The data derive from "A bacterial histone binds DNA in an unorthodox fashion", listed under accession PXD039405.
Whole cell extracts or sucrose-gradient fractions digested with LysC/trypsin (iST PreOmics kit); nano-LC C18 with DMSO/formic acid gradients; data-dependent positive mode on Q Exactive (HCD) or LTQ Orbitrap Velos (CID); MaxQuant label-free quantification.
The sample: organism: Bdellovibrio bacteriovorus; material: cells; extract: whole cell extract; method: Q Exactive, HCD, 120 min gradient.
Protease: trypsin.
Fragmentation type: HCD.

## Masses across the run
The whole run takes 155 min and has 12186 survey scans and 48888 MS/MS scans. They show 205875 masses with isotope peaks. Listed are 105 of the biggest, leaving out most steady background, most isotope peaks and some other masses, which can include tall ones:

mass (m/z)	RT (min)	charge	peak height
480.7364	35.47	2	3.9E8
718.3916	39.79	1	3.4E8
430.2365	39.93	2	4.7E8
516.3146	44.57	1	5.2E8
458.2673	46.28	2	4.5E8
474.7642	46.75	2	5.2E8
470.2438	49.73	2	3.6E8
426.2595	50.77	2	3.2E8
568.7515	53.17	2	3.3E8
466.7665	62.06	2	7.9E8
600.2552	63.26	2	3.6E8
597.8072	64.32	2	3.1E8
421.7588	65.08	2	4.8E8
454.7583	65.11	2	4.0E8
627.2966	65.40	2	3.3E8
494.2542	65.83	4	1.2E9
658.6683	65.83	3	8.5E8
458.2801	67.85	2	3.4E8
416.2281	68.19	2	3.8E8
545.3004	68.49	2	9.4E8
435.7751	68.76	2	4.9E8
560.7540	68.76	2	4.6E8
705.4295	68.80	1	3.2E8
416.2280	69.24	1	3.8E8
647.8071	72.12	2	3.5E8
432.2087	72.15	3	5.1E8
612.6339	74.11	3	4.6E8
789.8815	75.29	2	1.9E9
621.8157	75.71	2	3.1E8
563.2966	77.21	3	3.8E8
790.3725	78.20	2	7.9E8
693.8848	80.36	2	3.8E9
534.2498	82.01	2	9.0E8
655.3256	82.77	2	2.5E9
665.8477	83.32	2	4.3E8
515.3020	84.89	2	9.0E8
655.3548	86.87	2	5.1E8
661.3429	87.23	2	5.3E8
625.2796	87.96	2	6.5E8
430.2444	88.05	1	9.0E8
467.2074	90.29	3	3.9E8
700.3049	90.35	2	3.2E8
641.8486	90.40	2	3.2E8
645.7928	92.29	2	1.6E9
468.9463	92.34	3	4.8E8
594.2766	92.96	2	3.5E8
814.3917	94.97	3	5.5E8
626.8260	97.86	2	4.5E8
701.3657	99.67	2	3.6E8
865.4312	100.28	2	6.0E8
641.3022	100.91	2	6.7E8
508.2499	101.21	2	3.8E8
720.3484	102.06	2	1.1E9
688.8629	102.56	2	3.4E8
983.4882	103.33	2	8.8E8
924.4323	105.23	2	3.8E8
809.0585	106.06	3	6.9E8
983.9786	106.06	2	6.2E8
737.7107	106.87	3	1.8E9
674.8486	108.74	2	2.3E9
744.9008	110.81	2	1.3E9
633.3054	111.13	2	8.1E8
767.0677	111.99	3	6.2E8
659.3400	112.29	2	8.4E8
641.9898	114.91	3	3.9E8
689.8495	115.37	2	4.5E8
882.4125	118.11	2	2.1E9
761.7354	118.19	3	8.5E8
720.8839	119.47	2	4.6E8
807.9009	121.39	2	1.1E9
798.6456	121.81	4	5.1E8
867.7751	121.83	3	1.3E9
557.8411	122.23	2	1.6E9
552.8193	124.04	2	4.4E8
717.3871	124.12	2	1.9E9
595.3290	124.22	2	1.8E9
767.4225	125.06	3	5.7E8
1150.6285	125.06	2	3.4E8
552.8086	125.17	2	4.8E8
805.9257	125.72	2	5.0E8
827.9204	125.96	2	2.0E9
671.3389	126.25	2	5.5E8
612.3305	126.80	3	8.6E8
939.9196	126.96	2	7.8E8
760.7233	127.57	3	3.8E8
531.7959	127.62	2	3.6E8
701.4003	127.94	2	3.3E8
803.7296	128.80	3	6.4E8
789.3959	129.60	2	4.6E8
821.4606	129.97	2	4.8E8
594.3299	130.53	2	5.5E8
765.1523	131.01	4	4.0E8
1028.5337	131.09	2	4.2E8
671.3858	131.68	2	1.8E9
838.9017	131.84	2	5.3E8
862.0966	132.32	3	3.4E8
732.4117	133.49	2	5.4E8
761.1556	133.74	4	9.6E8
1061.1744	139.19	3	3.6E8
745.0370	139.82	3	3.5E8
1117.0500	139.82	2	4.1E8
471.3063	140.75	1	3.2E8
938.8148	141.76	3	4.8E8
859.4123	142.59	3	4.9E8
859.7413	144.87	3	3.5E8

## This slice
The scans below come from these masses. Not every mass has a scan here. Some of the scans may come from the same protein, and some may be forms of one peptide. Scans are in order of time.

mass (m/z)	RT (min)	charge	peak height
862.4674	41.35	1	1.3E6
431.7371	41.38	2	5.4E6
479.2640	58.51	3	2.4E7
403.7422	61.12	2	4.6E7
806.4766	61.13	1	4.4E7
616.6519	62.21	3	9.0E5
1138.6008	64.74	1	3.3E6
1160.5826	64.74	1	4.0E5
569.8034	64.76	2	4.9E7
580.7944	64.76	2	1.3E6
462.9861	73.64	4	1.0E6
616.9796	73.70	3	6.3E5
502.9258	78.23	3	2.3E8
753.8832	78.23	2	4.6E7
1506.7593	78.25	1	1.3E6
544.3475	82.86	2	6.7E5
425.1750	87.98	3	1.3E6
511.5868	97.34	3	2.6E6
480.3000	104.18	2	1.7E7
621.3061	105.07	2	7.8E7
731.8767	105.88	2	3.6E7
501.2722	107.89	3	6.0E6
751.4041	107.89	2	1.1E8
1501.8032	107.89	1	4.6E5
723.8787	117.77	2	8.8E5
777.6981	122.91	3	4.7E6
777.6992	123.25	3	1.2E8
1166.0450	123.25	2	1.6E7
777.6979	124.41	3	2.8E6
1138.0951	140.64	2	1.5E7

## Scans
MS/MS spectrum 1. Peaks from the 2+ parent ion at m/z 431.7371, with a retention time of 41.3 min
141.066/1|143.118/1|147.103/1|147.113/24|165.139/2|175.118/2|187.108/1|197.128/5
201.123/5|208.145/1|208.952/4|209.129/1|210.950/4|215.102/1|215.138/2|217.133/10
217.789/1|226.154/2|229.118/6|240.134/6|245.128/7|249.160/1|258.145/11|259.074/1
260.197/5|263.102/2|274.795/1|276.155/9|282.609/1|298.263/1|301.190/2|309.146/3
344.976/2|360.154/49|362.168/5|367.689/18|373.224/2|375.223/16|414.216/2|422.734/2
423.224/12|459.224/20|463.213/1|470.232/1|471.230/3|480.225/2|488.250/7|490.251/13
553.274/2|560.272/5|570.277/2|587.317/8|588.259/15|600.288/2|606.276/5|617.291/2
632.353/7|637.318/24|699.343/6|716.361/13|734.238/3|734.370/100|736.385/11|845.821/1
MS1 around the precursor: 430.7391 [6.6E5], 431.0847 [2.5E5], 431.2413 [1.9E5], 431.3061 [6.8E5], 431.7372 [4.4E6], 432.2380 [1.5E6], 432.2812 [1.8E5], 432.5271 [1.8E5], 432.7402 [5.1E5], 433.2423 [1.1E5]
Best hit: KPFDVEK (confidence 99%)
Source protein: Putative transcriptional regulator PhoB-like (Bd0374, Q6MQT6)
Labelled peaks: y1 = 147.113 | y2 = 276.155 | y3 = 375.223 | y4 = 490.251 | y5 = 637.318 | y6 = 734.370 | y6++ = 367.689 | b2 = 226.154 | b3 = 373.224 | b4 = 488.250 | b5 = 587.317 | b6 = 716.361 | y2-H2O = 258.145 | b2-H2O = 208.145 | b2-NH3 = 209.129 | precursor-H2O++ = 422.734 | precursor-NH3++ = 423.224 | internal-DV-CO = 187.108 | internal-VE-CO = 201.123 | internal-DV = 215.102 | internal-PF-CO = 217.133 | internal-VE = 229.118 | internal-PF = 245.128 | internal-FD = 263.102 | internal-PFD = 360.154 | internal-FDV = 362.168 | internal-PFDV = 459.224

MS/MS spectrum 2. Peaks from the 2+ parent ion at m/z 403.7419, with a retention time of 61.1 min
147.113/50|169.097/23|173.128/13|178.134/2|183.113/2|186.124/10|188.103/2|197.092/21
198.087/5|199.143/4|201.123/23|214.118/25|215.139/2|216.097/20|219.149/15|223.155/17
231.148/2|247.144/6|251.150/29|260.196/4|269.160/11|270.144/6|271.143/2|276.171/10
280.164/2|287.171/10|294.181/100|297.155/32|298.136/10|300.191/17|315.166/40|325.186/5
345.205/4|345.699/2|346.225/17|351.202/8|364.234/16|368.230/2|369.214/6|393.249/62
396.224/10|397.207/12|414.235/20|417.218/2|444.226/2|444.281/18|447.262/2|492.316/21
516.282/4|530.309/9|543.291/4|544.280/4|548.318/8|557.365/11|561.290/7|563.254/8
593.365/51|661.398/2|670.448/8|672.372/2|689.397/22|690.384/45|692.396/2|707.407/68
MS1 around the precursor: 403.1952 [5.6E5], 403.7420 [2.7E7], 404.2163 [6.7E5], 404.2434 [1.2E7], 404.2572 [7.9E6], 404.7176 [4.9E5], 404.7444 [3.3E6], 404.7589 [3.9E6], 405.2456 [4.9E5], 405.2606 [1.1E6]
Best hit: VNTVVFK (confidence 99%)
Source protein: Large ribosomal subunit protein bL31B (rpmE2, Q6MRL0)
Labelled peaks: y1 = 147.113 | y2 = 294.181 | y3 = 393.249 | y4 = 492.316 | y5 = 593.365 | y6 = 707.407 | b2 = 214.118 | b3 = 315.166 | b4 = 414.235 | y2-H2O = 276.171 | y6-H2O = 689.397 | y6-NH3 = 690.384 | y6-H2O++ = 345.205 | b2-NH3 = 197.092 | b3-H2O = 297.155 | b3-NH3 = 298.136 | b4-H2O = 396.224 | b4-NH3 = 397.207 | a2 = 186.124 | a3 = 287.171 | internal-TV-CO = 173.128 | internal-TV-H2O = 183.113 | internal-NT-CO = 188.103 | internal-NT-H2O = 198.087 | internal-VV = 199.143 | internal-TV = 201.123 | internal-NT = 216.097 | internal-VF-CO = 219.149 | internal-VF = 247.144 | internal-TVV = 300.191 | internal-TVVF = 447.262

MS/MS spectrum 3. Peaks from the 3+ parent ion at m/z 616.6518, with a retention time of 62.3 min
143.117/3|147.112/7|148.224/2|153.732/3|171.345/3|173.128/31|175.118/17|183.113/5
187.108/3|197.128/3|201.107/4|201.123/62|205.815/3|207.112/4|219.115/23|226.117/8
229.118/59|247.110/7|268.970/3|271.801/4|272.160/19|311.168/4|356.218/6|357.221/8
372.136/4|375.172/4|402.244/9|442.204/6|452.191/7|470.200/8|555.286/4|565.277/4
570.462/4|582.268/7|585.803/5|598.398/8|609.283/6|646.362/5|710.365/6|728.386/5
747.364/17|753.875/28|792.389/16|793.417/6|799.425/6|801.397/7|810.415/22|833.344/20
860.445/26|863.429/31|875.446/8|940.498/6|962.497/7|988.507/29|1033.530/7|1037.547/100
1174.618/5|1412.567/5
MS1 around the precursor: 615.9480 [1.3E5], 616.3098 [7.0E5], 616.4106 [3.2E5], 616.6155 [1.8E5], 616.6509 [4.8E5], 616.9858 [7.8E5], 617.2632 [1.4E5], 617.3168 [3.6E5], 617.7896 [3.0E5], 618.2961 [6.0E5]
Best hit: VEISSASHPFFTGK(+57.02)QR (confidence 70%)
Source protein: Large ribosomal subunit protein bL31B (rpmE2, Q6MRL0), if the peptide is right
Labelled peaks: y1 = 175.118 | y5 = 646.362 | y7 = 940.498 | y8 = 1037.547 | y9 = 1174.618 | y12++ = 710.365 | y13++ = 753.875 | y14++ = 810.415 | b2 = 229.118 | a2 = 201.123

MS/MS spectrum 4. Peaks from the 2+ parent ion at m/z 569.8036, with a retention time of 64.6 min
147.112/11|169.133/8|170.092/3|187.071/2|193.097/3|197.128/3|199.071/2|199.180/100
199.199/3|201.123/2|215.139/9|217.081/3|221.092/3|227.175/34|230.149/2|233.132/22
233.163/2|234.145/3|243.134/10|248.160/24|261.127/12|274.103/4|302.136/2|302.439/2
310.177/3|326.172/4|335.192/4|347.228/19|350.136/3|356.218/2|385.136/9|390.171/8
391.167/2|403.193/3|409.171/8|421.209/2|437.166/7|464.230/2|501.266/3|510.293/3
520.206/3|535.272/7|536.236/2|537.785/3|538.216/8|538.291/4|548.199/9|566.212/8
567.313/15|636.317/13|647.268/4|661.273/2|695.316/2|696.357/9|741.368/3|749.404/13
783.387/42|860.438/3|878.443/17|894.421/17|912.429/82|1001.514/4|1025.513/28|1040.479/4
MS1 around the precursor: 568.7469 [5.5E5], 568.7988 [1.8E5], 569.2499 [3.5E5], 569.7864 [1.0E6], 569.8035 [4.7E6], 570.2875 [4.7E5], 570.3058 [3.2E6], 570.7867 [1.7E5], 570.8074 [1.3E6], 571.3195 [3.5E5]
Best hit: ILESEGYVTK (confidence 99%)
Source protein: Putative transcriptional regulator PhoB-like (Bd0374, Q6MQT6)
Labelled peaks: y1 = 147.112 | y2 = 248.160 | y3 = 347.228 | y4 = 510.293 | y5 = 567.313 | y6 = 696.357 | y7 = 783.387 | y8 = 912.429 | y9 = 1025.513 | b2 = 227.175 | b3 = 356.218 | y2-H2O = 230.149 | y8-H2O = 894.421 | a2 = 199.180 | internal-EG = 187.071 | internal-GY-CO = 193.097 | internal-ES-H2O = 199.071 | internal-VT = 201.123 | internal-LE-CO = 215.139 | internal-ES = 217.081 | internal-GY = 221.092 | internal-LE = 243.134 | internal-SEG = 274.103 | internal-EGY = 350.136 | internal-GYVT = 421.209 | internal-SEGY = 437.166
Further peaks fit a co-eluting peptide: M(+15.99)LELTAETSK (2+), giving y2 = 234.145 | b2 = 261.127 | y3 = 335.192 | b3 = 390.171 | y5 = 535.272 | y6 = 636.317 | y7 = 749.404 | y8 = 878.443

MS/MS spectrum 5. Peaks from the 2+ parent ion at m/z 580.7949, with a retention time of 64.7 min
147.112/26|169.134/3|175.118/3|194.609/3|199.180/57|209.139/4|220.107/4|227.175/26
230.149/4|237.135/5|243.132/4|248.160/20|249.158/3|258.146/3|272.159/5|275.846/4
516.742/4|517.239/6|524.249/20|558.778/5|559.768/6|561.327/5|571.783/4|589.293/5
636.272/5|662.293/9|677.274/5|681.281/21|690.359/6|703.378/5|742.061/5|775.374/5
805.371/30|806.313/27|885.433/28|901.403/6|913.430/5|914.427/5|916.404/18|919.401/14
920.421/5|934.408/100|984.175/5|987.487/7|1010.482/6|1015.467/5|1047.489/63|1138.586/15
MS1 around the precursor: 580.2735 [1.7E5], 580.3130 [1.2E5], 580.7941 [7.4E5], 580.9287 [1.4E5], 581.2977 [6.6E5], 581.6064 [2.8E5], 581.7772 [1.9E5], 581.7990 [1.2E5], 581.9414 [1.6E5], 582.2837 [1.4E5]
Relative to scan 4, this peptide measures about 21.98 Da heavier. Shared peaks include scan 4's b2, y1 and y2. Shifted by that mass: that scan's y7 to 805.371, y8 to 934.408, y9 to 1047.489.
Best hit: ILESEGYVTK with a sodium ion in place of a proton (+21.982 Da) (unlocalised) (confidence 90%)
Source protein: Putative transcriptional regulator PhoB-like (Bd0374, Q6MQT6)
Labelled peaks: y1 = 147.112 | y2 = 248.160 | y7 = 805.371 | y8 = 934.408 | y9 = 1047.489 | y9++ = 524.249 | b2 = 227.175 | b8 = 913.430 | y2-H2O = 230.149 | y8-H2O = 916.404 | a2 = 199.180 | a8 = 885.433 | precursor-H2O++ = 571.783 | internal-LE = 243.132 | b8 M+1 = 914.427

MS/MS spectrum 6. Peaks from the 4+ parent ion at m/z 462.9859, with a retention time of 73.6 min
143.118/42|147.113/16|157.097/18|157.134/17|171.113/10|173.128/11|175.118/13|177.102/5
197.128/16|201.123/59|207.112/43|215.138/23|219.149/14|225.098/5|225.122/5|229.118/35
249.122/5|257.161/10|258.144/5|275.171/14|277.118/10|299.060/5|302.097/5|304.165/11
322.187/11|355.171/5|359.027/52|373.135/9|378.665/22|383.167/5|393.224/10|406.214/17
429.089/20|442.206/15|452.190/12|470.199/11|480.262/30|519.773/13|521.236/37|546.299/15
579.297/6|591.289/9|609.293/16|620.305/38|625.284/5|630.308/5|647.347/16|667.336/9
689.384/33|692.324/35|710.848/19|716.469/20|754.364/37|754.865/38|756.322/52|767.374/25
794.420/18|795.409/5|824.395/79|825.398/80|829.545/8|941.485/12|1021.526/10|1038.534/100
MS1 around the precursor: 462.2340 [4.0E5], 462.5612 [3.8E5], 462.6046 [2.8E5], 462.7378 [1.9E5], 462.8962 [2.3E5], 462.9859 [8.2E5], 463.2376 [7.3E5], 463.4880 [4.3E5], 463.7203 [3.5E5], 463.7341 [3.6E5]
Best hit: VEISSASHPFFTGK(+58.01)QR (confidence 70%)
Source protein: Large ribosomal subunit protein bL31B (rpmE2, Q6MRL0), if the peptide is right
Labelled peaks: y1 = 175.118 | y4 = 546.299 | y5 = 647.347 | y6 = 794.420 | y7 = 941.485 | y8 = 1038.534 | y8++ = 519.773 | y11++ = 667.336 | y12++ = 710.848 | y13++ = 754.364 | b2 = 229.118 | y9-H2O++ = 579.297 | a2 = 201.123 | internal-SASH = 383.167 | y13++ M+1 = 754.865

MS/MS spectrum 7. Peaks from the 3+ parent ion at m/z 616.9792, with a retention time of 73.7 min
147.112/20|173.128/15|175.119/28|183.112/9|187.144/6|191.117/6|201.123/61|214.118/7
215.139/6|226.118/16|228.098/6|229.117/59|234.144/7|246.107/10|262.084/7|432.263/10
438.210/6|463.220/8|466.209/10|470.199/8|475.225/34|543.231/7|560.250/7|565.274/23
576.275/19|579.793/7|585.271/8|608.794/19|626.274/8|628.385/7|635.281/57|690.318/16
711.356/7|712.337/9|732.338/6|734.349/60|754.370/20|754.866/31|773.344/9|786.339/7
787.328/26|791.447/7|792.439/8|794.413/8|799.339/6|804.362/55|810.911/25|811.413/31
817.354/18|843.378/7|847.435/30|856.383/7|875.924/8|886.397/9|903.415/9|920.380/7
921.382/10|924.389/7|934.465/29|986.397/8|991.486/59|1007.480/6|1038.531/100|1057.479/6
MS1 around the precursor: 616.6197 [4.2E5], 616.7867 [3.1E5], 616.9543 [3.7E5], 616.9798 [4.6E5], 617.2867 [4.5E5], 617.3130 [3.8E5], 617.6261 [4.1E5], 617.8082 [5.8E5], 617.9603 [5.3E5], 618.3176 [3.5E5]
Best hit: VEISSASHPFFTGK(+58.01)QR (confidence 35%)
Source protein: Large ribosomal subunit protein bL31B (rpmE2, Q6MRL0), if the peptide is right
Labelled peaks: y1 = 175.119 | y6 = 794.413 | y8 = 1038.531 | y13++ = 754.370 | y14++ = 810.911 | b2 = 229.117 | y9-NH3++ = 579.793 | a2 = 201.123 | internal-SSA-H2O = 228.098 | internal-SSA = 246.107 | y13++ M+1 = 754.866 | y14++ M+1 = 811.413

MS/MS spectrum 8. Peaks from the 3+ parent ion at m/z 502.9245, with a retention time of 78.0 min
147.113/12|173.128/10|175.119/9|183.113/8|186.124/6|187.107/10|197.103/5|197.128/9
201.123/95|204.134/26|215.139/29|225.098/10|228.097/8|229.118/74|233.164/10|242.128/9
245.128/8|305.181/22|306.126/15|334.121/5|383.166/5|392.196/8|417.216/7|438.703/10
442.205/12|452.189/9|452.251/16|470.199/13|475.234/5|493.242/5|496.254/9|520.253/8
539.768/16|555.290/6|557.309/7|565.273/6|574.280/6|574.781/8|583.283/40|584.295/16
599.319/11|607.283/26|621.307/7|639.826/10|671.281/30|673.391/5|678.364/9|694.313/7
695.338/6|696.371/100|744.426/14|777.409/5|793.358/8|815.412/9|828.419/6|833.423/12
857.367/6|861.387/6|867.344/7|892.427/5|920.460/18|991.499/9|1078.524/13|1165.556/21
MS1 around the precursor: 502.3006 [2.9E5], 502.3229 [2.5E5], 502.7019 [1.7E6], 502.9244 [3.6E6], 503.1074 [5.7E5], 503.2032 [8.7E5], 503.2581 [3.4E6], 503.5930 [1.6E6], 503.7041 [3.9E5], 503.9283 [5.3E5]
Best hit: VEISSASHPFFTGK (confidence 99%)
Source protein: Large ribosomal subunit protein bL31B (rpmE2, Q6MRL0)
Labelled peaks: y1 = 147.113 | y2 = 204.134 | y3 = 305.181 | y4 = 452.251 | y5 = 599.319 | y6 = 696.371 | y7 = 833.423 | y7++ = 417.216 | y8 = 920.460 | y9 = 991.499 | y9++ = 496.254 | y10 = 1078.524 | y10++ = 539.768 | y11 = 1165.556 | y11++ = 583.283 | y12++ = 639.826 | b2 = 229.118 | y2-H2O = 186.124 | y2-NH3 = 187.107 | y6-H2O = 678.364 | y7-H2O = 815.412 | y11-H2O++ = 574.280 | y13-H2O++ = 695.338 | a2 = 201.123 | internal-SH-CO = 197.103 | internal-SH = 225.098 | internal-PF = 245.128 | internal-SASH = 383.166 | internal-PFF = 392.196 | internal-PFFT = 493.242

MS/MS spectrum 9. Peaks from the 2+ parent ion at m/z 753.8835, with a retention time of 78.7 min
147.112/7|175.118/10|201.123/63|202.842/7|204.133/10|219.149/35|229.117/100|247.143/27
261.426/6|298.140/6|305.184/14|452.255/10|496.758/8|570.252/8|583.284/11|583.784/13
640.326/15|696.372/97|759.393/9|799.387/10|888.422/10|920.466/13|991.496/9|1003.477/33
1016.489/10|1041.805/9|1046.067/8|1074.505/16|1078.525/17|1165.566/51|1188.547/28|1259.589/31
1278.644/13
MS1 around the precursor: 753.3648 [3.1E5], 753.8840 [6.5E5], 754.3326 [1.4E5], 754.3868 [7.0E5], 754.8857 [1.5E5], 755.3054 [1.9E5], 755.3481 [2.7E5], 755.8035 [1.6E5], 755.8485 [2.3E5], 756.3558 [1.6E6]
Same neutral mass as scan 8, in a different charge state. Shared peaks include that scan's y3, y4, y6, y8, y9, y10, y11 and y11++.
Best hit: VEISSASHPFFTGK (confidence 99%)
Source protein: Large ribosomal subunit protein bL31B (rpmE2, Q6MRL0)
Labelled peaks: y1 = 147.112 | y2 = 204.133 | y3 = 305.184 | y4 = 452.255 | y6 = 696.372 | y8 = 920.466 | y9 = 991.496 | y10 = 1078.525 | y11 = 1165.566 | y11++ = 583.284 | y12 = 1278.644 | b2 = 229.117 | a2 = 201.123 | y11++ M+1 = 583.784
Further peaks fit a co-eluting peptide: FVANADEEVVAADR (2+), giving y1 = 175.118 | b2 = 247.143 | y7 = 759.393 | b10 = 1074.505 | y11 = 1188.547 | y12 = 1259.589

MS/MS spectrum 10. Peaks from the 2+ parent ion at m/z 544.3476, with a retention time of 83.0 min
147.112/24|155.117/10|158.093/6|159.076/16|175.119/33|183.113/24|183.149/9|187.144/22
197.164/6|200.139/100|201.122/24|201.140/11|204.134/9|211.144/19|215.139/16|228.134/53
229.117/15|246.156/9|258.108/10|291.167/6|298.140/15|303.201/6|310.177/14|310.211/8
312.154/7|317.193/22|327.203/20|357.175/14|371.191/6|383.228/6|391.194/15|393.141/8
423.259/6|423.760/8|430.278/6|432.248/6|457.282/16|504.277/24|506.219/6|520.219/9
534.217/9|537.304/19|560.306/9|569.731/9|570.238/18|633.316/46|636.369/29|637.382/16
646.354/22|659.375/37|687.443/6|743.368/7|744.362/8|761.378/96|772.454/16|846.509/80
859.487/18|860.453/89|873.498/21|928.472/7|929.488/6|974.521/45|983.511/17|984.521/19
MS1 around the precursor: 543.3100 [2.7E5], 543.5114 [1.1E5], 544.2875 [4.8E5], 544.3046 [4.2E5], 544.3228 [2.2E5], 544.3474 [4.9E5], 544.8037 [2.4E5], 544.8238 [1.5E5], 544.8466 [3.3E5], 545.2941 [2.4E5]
Best hit: KIPLVFVSGK (confidence 90%)
Source protein: Putative transcriptional regulator PhoB-like (Bd0374, Q6MQT6)
Labelled peaks: y1 = 147.112 | y2 = 204.134 | y3 = 291.167 | y5 = 537.304 | y6 = 636.369 | y8 = 846.509 | y8++ = 423.760 | y6-NH3++ = 310.177

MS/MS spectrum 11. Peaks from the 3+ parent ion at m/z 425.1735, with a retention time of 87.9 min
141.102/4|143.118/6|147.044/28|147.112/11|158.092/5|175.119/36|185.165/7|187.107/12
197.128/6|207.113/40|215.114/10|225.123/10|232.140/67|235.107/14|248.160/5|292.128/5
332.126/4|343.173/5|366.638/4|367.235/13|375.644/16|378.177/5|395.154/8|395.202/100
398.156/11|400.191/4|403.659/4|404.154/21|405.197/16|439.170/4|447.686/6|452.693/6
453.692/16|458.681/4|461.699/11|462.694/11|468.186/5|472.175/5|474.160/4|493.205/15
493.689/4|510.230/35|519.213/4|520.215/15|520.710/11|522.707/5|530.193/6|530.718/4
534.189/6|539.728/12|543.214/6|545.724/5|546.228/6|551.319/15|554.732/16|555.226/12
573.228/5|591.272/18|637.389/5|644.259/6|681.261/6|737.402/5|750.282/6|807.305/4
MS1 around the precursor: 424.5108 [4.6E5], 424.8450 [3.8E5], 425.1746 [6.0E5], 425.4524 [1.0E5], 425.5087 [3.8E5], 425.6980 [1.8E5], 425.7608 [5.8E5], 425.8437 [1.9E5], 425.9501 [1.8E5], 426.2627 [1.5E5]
Best hit: unknown

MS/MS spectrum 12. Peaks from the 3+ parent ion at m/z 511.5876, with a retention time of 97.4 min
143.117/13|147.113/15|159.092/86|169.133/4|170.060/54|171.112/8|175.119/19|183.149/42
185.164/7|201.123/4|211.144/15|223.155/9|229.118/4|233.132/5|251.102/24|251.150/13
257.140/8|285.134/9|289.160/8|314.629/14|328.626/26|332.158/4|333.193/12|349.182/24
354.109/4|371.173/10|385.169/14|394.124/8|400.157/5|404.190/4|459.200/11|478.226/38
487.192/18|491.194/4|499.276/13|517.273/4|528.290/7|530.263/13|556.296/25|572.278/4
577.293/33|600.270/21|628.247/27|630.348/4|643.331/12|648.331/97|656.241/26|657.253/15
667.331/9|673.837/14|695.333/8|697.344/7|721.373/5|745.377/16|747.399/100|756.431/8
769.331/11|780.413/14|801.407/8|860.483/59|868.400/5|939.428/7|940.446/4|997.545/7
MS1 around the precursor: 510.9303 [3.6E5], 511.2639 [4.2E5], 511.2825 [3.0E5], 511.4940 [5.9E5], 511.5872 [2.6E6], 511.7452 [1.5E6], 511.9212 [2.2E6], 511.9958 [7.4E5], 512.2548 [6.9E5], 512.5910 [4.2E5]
Best hit: WSDFHLVAVESSR (confidence 99%)
Source protein: Uncharacterized protein (Bd2295, Q6MKT8)
Labelled peaks: y1 = 175.119 | y3 = 349.182 | y4 = 478.226 | y5 = 577.293 | y6 = 648.331 | y7 = 747.399 | y8 = 860.483 | y9 = 997.545 | y9++ = 499.276 | y12++ = 673.837 | y3-NH3 = 332.158 | internal-VA-CO = 143.117 | internal-VA = 171.112 | internal-VE-CO = 201.123 | internal-HL-CO = 223.155 | internal-VE = 229.118 | internal-HL = 251.150 | internal-FH-CO = 257.140 | internal-FH = 285.134 | internal-SDFH = 487.192 | Imm-W = 159.092

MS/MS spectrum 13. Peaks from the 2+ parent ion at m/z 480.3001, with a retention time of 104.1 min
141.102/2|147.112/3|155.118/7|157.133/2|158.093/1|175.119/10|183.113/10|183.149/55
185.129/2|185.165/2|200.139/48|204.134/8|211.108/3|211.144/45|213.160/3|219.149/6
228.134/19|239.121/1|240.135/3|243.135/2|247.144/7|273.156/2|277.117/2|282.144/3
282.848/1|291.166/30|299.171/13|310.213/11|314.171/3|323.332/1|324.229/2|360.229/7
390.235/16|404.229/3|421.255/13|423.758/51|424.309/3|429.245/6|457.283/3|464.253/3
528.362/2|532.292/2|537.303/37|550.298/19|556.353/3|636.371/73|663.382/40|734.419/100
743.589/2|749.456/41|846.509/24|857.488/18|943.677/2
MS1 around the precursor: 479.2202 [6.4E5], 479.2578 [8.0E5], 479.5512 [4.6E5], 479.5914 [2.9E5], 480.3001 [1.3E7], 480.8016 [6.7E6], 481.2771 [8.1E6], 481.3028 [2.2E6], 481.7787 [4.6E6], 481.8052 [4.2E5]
Relative to scan 10, the neutral mass is about 128.10 Da lighter. Recurring here: that scan's y1, y2, y3, y5, y6, y8 and y8++.
Best hit: IPLVFVSGK (confidence 99%)
Source protein: Putative transcriptional regulator PhoB-like (Bd0374, Q6MQT6)
Labelled peaks: y1 = 147.112 | y2 = 204.134 | y3 = 291.166 | y4 = 390.235 | y5 = 537.303 | y6 = 636.371 | y7 = 749.456 | y8 = 846.509 | y8++ = 423.758 | b2 = 211.144 | b3 = 324.229 | y3-H2O = 273.156 | a2 = 183.149 | internal-LV-CO = 185.165 | internal-LV = 213.160 | internal-VF-CO = 219.149 | internal-VF = 247.144 | internal-PLV = 310.213 | internal-LVF = 360.229 | internal-PLVF = 457.283 | internal-PLVFV = 556.353

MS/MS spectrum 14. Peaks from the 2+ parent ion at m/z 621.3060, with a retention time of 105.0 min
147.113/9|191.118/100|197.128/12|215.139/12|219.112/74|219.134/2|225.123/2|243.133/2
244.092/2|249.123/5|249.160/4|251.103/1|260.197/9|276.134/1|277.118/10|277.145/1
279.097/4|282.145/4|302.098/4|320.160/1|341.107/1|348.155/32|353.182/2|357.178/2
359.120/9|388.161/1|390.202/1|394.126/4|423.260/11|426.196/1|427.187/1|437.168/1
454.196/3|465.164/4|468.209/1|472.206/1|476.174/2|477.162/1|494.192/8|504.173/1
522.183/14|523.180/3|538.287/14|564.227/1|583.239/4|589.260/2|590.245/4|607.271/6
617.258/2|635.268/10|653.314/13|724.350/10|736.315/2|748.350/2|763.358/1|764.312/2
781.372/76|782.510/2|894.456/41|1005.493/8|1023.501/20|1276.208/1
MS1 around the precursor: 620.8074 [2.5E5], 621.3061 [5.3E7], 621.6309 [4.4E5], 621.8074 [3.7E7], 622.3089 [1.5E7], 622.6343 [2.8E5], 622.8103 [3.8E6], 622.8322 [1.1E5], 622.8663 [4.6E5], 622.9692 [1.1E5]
Best hit: AFEIGADDYIK (confidence 99%)
Source protein: Putative transcriptional regulator PhoB-like (Bd0374, Q6MQT6)
Labelled peaks: y1 = 147.113 | y2 = 260.197 | y3 = 423.260 | y4 = 538.287 | y5 = 653.314 | y6 = 724.350 | y7 = 781.372 | y8 = 894.456 | y9 = 1023.501 | b2 = 219.112 | b3 = 348.155 | y7-H2O = 763.358 | y9-H2O = 1005.493 | a2 = 191.118 | a3 = 320.160 | internal-EI-CO = 215.139 | internal-EI-H2O = 225.123 | internal-EI = 243.133 | internal-GAD = 244.092 | internal-FE-CO = 249.123 | internal-DY-CO = 251.103 | internal-FE = 277.118 | internal-DY = 279.097 | internal-ADD = 302.098 | internal-IGAD = 357.178 | internal-GADD = 359.120 | internal-FEI = 390.202 | internal-DDY = 394.126 | internal-ADDY = 465.164

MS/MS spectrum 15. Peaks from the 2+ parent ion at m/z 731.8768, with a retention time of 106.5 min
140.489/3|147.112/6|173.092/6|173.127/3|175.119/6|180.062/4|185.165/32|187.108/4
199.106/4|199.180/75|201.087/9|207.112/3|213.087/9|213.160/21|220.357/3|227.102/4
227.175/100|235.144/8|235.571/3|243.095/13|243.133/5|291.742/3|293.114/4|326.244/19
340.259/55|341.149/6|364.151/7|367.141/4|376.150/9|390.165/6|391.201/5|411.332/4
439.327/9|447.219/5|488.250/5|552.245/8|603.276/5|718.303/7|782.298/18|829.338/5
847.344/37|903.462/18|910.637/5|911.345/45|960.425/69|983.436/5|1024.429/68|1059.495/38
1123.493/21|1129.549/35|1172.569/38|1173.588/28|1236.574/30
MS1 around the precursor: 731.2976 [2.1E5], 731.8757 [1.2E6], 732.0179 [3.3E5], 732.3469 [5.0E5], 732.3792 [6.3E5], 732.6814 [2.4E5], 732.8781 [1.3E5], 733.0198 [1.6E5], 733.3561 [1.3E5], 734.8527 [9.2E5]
Best hit: IILVIEDDETM(+15.99)R (confidence 99%)
Source protein: Putative transcriptional regulator PhoB-like (Bd0374, Q6MQT6)
Labelled peaks: y1 = 175.119 | y4 = 552.245 | y6 = 782.298 | y7 = 911.345 | y8 = 1024.429 | y9 = 1123.493 | y10 = 1236.574 | b2 = 227.175 | b3 = 340.259 | b4 = 439.327 | y4-CH4SO = 488.250 | y5-CH4SO = 603.276 | y6-CH4SO = 718.303 | y7-CH4SO = 847.344 | y8-CH4SO = 960.425 | y9-CH4SO = 1059.495 | a2 = 199.180 | a4 = 411.332 | internal-LV-CO = 185.165 | internal-LV = 213.160 | internal-IE = 243.133 | internal-ILV = 326.244

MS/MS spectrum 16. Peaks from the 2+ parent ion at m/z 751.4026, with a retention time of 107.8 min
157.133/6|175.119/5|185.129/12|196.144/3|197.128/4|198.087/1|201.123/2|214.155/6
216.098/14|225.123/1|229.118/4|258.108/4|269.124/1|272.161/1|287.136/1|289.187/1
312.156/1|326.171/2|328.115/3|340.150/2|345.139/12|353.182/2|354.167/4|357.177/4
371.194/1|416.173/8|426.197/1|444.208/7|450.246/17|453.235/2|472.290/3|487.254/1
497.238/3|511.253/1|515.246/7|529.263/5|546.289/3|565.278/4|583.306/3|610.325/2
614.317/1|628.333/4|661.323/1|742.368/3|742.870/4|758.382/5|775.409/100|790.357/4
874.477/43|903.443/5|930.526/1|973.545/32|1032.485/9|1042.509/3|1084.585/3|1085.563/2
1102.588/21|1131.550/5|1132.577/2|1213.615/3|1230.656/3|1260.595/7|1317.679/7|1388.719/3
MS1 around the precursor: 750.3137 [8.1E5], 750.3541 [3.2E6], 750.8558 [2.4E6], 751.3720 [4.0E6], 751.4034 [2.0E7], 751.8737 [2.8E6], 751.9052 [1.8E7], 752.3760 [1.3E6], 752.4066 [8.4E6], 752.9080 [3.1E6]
Best hit: IASQEVVPLDQFR (confidence 99%)
Source protein: Putative transcriptional regulator PhoB-like (Bd0374, Q6MQT6)
Labelled peaks: y1 = 175.119 | y3 = 450.246 | y4 = 565.278 | y6 = 775.409 | y7 = 874.477 | y8 = 973.545 | y9 = 1102.588 | y10 = 1230.656 | y11 = 1317.679 | y12 = 1388.719 | b2 = 185.129 | b3 = 272.161 | b5 = 529.263 | b6 = 628.333 | y6-NH3 = 758.382 | y9-H2O = 1084.585 | y9-NH3 = 1085.563 | y10-NH3 = 1213.615 | b5-H2O = 511.253 | b6-H2O = 610.325 | a2 = 157.133 | internal-VP = 197.128 | internal-SQ-H2O = 198.087 | internal-EV-CO = 201.123 | internal-SQ = 216.098 | internal-EV = 229.118 | internal-QE = 258.108 | internal-ASQ-H2O = 269.124 | internal-ASQ = 287.136 | internal-PLD = 326.171 | internal-SQE = 345.139 | internal-QEV = 357.177 | internal-SQEV = 444.208

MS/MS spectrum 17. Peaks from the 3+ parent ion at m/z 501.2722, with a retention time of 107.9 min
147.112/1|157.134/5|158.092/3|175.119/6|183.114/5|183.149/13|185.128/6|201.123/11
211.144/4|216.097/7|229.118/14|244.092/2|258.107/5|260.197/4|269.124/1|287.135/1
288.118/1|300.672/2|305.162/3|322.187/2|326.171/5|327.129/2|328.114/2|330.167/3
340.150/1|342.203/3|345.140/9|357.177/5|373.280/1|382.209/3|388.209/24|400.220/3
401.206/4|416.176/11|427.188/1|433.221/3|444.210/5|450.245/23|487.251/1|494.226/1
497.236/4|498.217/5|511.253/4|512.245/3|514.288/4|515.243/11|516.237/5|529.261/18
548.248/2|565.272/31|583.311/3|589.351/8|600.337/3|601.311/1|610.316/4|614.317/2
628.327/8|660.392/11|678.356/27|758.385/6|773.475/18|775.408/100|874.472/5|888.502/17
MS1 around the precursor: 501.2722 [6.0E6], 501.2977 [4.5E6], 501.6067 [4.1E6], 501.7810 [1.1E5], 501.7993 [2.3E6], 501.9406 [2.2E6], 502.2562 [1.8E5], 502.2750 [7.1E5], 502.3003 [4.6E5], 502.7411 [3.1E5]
Same neutral mass as scan 16, in a different charge state and at about the same time. Recurring here: that scan's b2, b5, b6, y1, y3, y4, y6 and y7.
Best hit: IASQEVVPLDQFR (confidence 99%)
Source protein: Putative transcriptional regulator PhoB-like (Bd0374, Q6MQT6)
Labelled peaks: y1 = 175.119 | y2 = 322.187 | y3 = 450.245 | y4 = 565.272 | y5 = 678.356 | y6 = 775.408 | y6++ = 388.209 | y7 = 874.472 | b2 = 185.128 | b4 = 400.220 | b5 = 529.261 | b6 = 628.327 | y1-NH3 = 158.092 | y2-NH3 = 305.162 | y3-NH3 = 433.221 | y4-NH3 = 548.248 | y6-NH3 = 758.385 | b4-H2O = 382.209 | b5-H2O = 511.253 | b6-H2O = 610.316 | a2 = 157.134 | a6 = 600.337 | internal-PL-CO = 183.149 | internal-PL = 211.144 | internal-SQ = 216.097 | internal-DQ = 244.092 | internal-QE = 258.107 | internal-ASQ-H2O = 269.124 | internal-ASQ = 287.135 | internal-PLD = 326.171 | internal-SQE-H2O = 327.129 | internal-SQE = 345.140 | internal-QEV = 357.177 | internal-ASQE = 416.176 | internal-SQEV = 444.210
Further peaks fit a co-eluting peptide: IDLASEIIK (2+), giving y1 = 147.112 | b2 = 229.118 | y2 = 260.197 | b3 = 342.203 | y3 = 373.280 | y5 = 589.351 | y6 = 660.392 | y7 = 773.475 | y8 = 888.502

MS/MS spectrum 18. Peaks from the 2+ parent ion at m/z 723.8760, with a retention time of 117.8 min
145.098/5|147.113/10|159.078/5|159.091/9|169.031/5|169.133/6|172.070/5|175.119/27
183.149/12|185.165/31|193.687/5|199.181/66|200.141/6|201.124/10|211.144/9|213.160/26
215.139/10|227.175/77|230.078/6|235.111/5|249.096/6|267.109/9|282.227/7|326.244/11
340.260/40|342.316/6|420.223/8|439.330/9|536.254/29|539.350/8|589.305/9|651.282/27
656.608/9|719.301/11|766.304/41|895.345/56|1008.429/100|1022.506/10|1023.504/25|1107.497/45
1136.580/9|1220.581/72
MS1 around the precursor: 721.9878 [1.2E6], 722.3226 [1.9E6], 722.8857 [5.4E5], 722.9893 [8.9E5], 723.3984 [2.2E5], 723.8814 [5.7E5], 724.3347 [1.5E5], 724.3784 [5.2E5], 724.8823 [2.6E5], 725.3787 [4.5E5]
Against scan 15, the neutral mass is about 16.00 Da lighter. Shared peaks include that scan's b2, b3, b4 and y1. Moved by the same mass: scan 15's y4 to 536.254, y6 to 766.304, y7 to 895.345, y8 to 1008.429, y9 to 1107.497.
Best hit: IILVIEDDETMR (confidence 99%)
Source protein: Putative transcriptional regulator PhoB-like (Bd0374, Q6MQT6)
Labelled peaks: y1 = 175.119 | y4 = 536.254 | y5 = 651.282 | y6 = 766.304 | y7 = 895.345 | y8 = 1008.429 | y9 = 1107.497 | y10 = 1220.581 | b2 = 227.175 | b3 = 340.260 | b4 = 439.330 | a2 = 199.181 | internal-LV-CO = 185.165 | internal-LV = 213.160 | internal-ILV = 326.244

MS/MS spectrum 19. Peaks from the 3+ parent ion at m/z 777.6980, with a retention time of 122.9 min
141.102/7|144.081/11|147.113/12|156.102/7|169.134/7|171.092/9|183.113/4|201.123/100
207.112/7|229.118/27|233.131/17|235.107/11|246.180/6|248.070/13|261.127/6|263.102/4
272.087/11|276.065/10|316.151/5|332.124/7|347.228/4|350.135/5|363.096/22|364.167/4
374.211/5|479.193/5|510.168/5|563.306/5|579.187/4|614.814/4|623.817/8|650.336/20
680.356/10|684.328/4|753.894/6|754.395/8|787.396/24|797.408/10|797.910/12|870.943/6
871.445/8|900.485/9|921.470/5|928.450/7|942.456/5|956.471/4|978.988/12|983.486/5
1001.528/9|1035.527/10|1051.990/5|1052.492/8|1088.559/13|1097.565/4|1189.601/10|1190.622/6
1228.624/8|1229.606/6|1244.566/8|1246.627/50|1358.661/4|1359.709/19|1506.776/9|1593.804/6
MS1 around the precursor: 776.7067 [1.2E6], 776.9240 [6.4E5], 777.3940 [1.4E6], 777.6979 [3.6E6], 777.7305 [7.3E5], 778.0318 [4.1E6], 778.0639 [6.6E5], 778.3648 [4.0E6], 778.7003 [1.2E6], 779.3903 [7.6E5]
Best hit: DISC(+57.02)DFSFLGTSTLHSSETVK (confidence 99%)
Source protein: Large ribosomal subunit protein bL31B (rpmE2, Q6MRL0)
Labelled peaks: y1 = 147.113 | y2 = 246.180 | y3 = 347.228 | y5 = 563.306 | y6 = 650.336 | y7 = 787.396 | y8 = 900.485 | y9 = 1001.528 | y10 = 1088.559 | y11 = 1189.601 | y12 = 1246.627 | y12++ = 623.817 | y13 = 1359.709 | y13++ = 680.356 | y14 = 1506.776 | y14++ = 753.894 | y15 = 1593.804 | y15++ = 797.408 | y16++ = 870.943 | y17++ = 928.450 | y19++ = 1051.990 | b2 = 229.118 | b3 = 316.151 | y12-H2O = 1228.624 | y12-NH3 = 1229.606 | y12-H2O++ = 614.814 | a2 = 201.123 | internal-FS-CO = 207.112 | internal-FS = 235.107 | internal-SC(+57.02) = 248.070 | internal-DF = 263.102 | internal-C(+57.02)D = 276.065 | internal-DFS-H2O = 332.124 | internal-DFS = 350.135 | internal-SC(+57.02)D = 363.096 | internal-SC(+57.02)DF = 510.168 | y14++ M+1 = 754.395 | y15++ M+1 = 797.910 | y16++ M+1 = 871.445 | y19++ M+1 = 1052.492

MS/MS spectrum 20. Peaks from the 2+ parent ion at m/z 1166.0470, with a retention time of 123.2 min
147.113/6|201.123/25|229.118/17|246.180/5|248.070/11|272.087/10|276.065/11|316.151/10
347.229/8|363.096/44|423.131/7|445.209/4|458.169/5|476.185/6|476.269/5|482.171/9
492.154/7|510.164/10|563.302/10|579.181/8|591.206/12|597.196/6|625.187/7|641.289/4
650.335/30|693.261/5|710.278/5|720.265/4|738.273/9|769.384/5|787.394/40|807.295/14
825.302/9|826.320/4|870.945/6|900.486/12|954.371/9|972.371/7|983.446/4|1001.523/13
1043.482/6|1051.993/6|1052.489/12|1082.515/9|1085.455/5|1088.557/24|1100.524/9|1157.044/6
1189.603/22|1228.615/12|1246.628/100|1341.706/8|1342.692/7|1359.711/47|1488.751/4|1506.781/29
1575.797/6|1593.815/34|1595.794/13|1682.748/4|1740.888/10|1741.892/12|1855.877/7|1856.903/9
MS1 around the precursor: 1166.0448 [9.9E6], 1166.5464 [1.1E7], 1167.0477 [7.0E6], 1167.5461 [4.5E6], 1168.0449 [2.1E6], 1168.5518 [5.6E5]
The same neutral mass as scan 19, at another charge and at about the same time. Recurring here: that scan's y10, y11, y12, y13, y14, y15, y16++ and y19++.
Best hit: DISC(+57.02)DFSFLGTSTLHSSETVK (confidence 99%)
Source protein: Large ribosomal subunit protein bL31B (rpmE2, Q6MRL0)
Labelled peaks: y1 = 147.113 | y2 = 246.180 | y3 = 347.229 | y4 = 476.269 | y5 = 563.302 | y6 = 650.335 | y7 = 787.394 | y8 = 900.486 | y9 = 1001.523 | y10 = 1088.557 | y11 = 1189.603 | y12 = 1246.628 | y13 = 1359.711 | y14 = 1506.781 | y15 = 1593.815 | y16 = 1740.888 | y16++ = 870.945 | y19++ = 1051.993 | b2 = 229.118 | b3 = 316.151 | b4 = 476.185 | b5 = 591.206 | b6 = 738.273 | b7 = 825.302 | b8 = 972.371 | b9 = 1085.455 | y7-H2O = 769.384 | y12-H2O = 1228.615 | y13-H2O = 1341.706 | y13-NH3 = 1342.692 | y14-H2O = 1488.751 | y15-H2O = 1575.797 | y19-NH3++ = 1043.482 | b4-H2O = 458.169 | b6-H2O = 720.265 | b7-H2O = 807.295 | b8-H2O = 954.371 | a2 = 201.123 | a6 = 710.278 | precursor-H2O++ = 1157.044 | internal-SC(+57.02) = 248.070 | internal-C(+57.02)D = 276.065 | internal-SC(+57.02)D = 363.096 | internal-C(+57.02)DF = 423.131 | internal-SC(+57.02)DF = 510.164 | y19++ M+1 = 1052.489 | y16 M+1 = 1741.892

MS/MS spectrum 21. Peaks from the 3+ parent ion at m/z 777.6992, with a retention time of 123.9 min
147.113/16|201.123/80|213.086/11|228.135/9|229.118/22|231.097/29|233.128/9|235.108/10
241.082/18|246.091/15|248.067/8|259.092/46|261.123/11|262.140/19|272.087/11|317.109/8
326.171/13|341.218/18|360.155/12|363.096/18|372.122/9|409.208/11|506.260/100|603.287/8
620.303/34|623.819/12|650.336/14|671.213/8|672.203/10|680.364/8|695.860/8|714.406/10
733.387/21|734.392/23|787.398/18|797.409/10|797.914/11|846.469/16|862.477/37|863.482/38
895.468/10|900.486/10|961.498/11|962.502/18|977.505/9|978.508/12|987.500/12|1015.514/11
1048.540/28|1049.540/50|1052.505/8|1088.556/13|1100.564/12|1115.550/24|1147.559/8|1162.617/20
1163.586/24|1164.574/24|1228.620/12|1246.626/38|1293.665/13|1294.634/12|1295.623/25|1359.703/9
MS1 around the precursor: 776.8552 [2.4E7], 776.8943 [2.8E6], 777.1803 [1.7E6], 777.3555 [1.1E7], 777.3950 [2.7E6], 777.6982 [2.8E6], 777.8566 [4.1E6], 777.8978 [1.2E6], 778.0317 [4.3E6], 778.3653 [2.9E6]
Same precursor as scan 19. Shared peaks include scan 19's y7, y8, y10, y12, y12++, y13, y13++ and y15++.
Best hit: DISC(+57.02)DFSFLGTSTLHSSETVK (confidence 90%)
Source protein: Large ribosomal subunit protein bL31B (rpmE2, Q6MRL0)
Labelled peaks: y1 = 147.113 | y6 = 650.336 | y7 = 787.398 | y8 = 900.486 | y10 = 1088.556 | y12 = 1246.626 | y12++ = 623.819 | y13 = 1359.703 | y13++ = 680.364 | y15++ = 797.409 | b2 = 229.118 | y12-H2O = 1228.620 | a2 = 201.123 | internal-SC(+57.02)D = 363.096 | y15++ M+1 = 797.914
Further peaks fit a co-eluting peptide: EEMNSDLLNPFDK (2+), giving b2 = 259.092 | y2 = 262.140 | y3 = 409.208 | y4 = 506.260 | y5 = 620.303 | y6 = 733.387 | y7 = 846.469 | y8 = 961.498

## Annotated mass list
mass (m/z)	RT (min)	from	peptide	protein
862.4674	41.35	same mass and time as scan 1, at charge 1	KPFDVEK	Putative transcriptional regulator PhoB-like (Q6MQT6)
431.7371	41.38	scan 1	KPFDVEK	Putative transcriptional regulator PhoB-like (Q6MQT6)
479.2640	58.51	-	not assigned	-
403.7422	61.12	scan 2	VNTVVFK	rpmE2
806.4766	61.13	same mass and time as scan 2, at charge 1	VNTVVFK	rpmE2
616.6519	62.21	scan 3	VEISSASHPFFTGK(+57.02)QR (uncertain)	rpmE2, if the peptide is right
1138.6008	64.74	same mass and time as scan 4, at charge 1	ILESEGYVTK	Putative transcriptional regulator PhoB-like (Q6MQT6)
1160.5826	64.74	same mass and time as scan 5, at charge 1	ILESEGYVTK with a sodium ion in place of a proton (+21.982 Da); the site is not settled	Putative transcriptional regulator PhoB-like (Q6MQT6)
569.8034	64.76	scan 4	ILESEGYVTK	Putative transcriptional regulator PhoB-like (Q6MQT6)
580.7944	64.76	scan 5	ILESEGYVTK plus a sodium ion in place of a proton (+21.982 Da), site not determined	Putative transcriptional regulator PhoB-like (Q6MQT6)
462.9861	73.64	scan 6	VEISSASHPFFTGK(+58.01)QR (uncertain)	rpmE2, if the peptide is right
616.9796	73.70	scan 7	VEISSASHPFFTGK(+58.01)QR (only a guess)	rpmE2, if the peptide is right
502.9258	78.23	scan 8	VEISSASHPFFTGK	rpmE2
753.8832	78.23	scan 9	VEISSASHPFFTGK	rpmE2
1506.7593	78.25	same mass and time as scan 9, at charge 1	VEISSASHPFFTGK	rpmE2
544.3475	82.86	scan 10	KIPLVFVSGK	Putative transcriptional regulator PhoB-like (Q6MQT6)
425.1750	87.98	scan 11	not assigned	-
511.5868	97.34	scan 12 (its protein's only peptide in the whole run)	WSDFHLVAVESSR	Uncharacterized protein (Q6MKT8) (rests on one peptide)
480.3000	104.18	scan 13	IPLVFVSGK	Putative transcriptional regulator PhoB-like (Q6MQT6)
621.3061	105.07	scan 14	AFEIGADDYIK	Putative transcriptional regulator PhoB-like (Q6MQT6)
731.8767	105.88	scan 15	IILVIEDDETM(+15.99)R	Putative transcriptional regulator PhoB-like (Q6MQT6)
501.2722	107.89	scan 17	IASQEVVPLDQFR	Putative transcriptional regulator PhoB-like (Q6MQT6)
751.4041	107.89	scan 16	IASQEVVPLDQFR	Putative transcriptional regulator PhoB-like (Q6MQT6)
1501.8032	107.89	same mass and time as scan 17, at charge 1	IASQEVVPLDQFR	Putative transcriptional regulator PhoB-like (Q6MQT6)
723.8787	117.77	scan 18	IILVIEDDETMR	Putative transcriptional regulator PhoB-like (Q6MQT6)
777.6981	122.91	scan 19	DISC(+57.02)DFSFLGTSTLHSSETVK	rpmE2
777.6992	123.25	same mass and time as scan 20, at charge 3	DISC(+57.02)DFSFLGTSTLHSSETVK	rpmE2
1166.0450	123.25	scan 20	DISC(+57.02)DFSFLGTSTLHSSETVK	rpmE2
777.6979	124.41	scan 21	DISC(+57.02)DFSFLGTSTLHSSETVK	rpmE2
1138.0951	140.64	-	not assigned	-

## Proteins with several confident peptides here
- Scans 1, 4, 5, 10, 13, 14, 15, 16, 17 and 18: 7 peptides of Putative transcriptional regulator PhoB-like (Bd0374, Q6MQT6). These scans cover residues 23-35, 45-56, 62-71, 117-126 and 135-152 of its 165 residues.
- Scans 2, 8, 9, 19, 20 and 21: 3 peptides of Large ribosomal subunit protein bL31B (rpmE2, Q6MRL0). These scans cover residues 9-36 and 48-61 of its 81 residues. Scans 3, 6 and 7 may belong here too.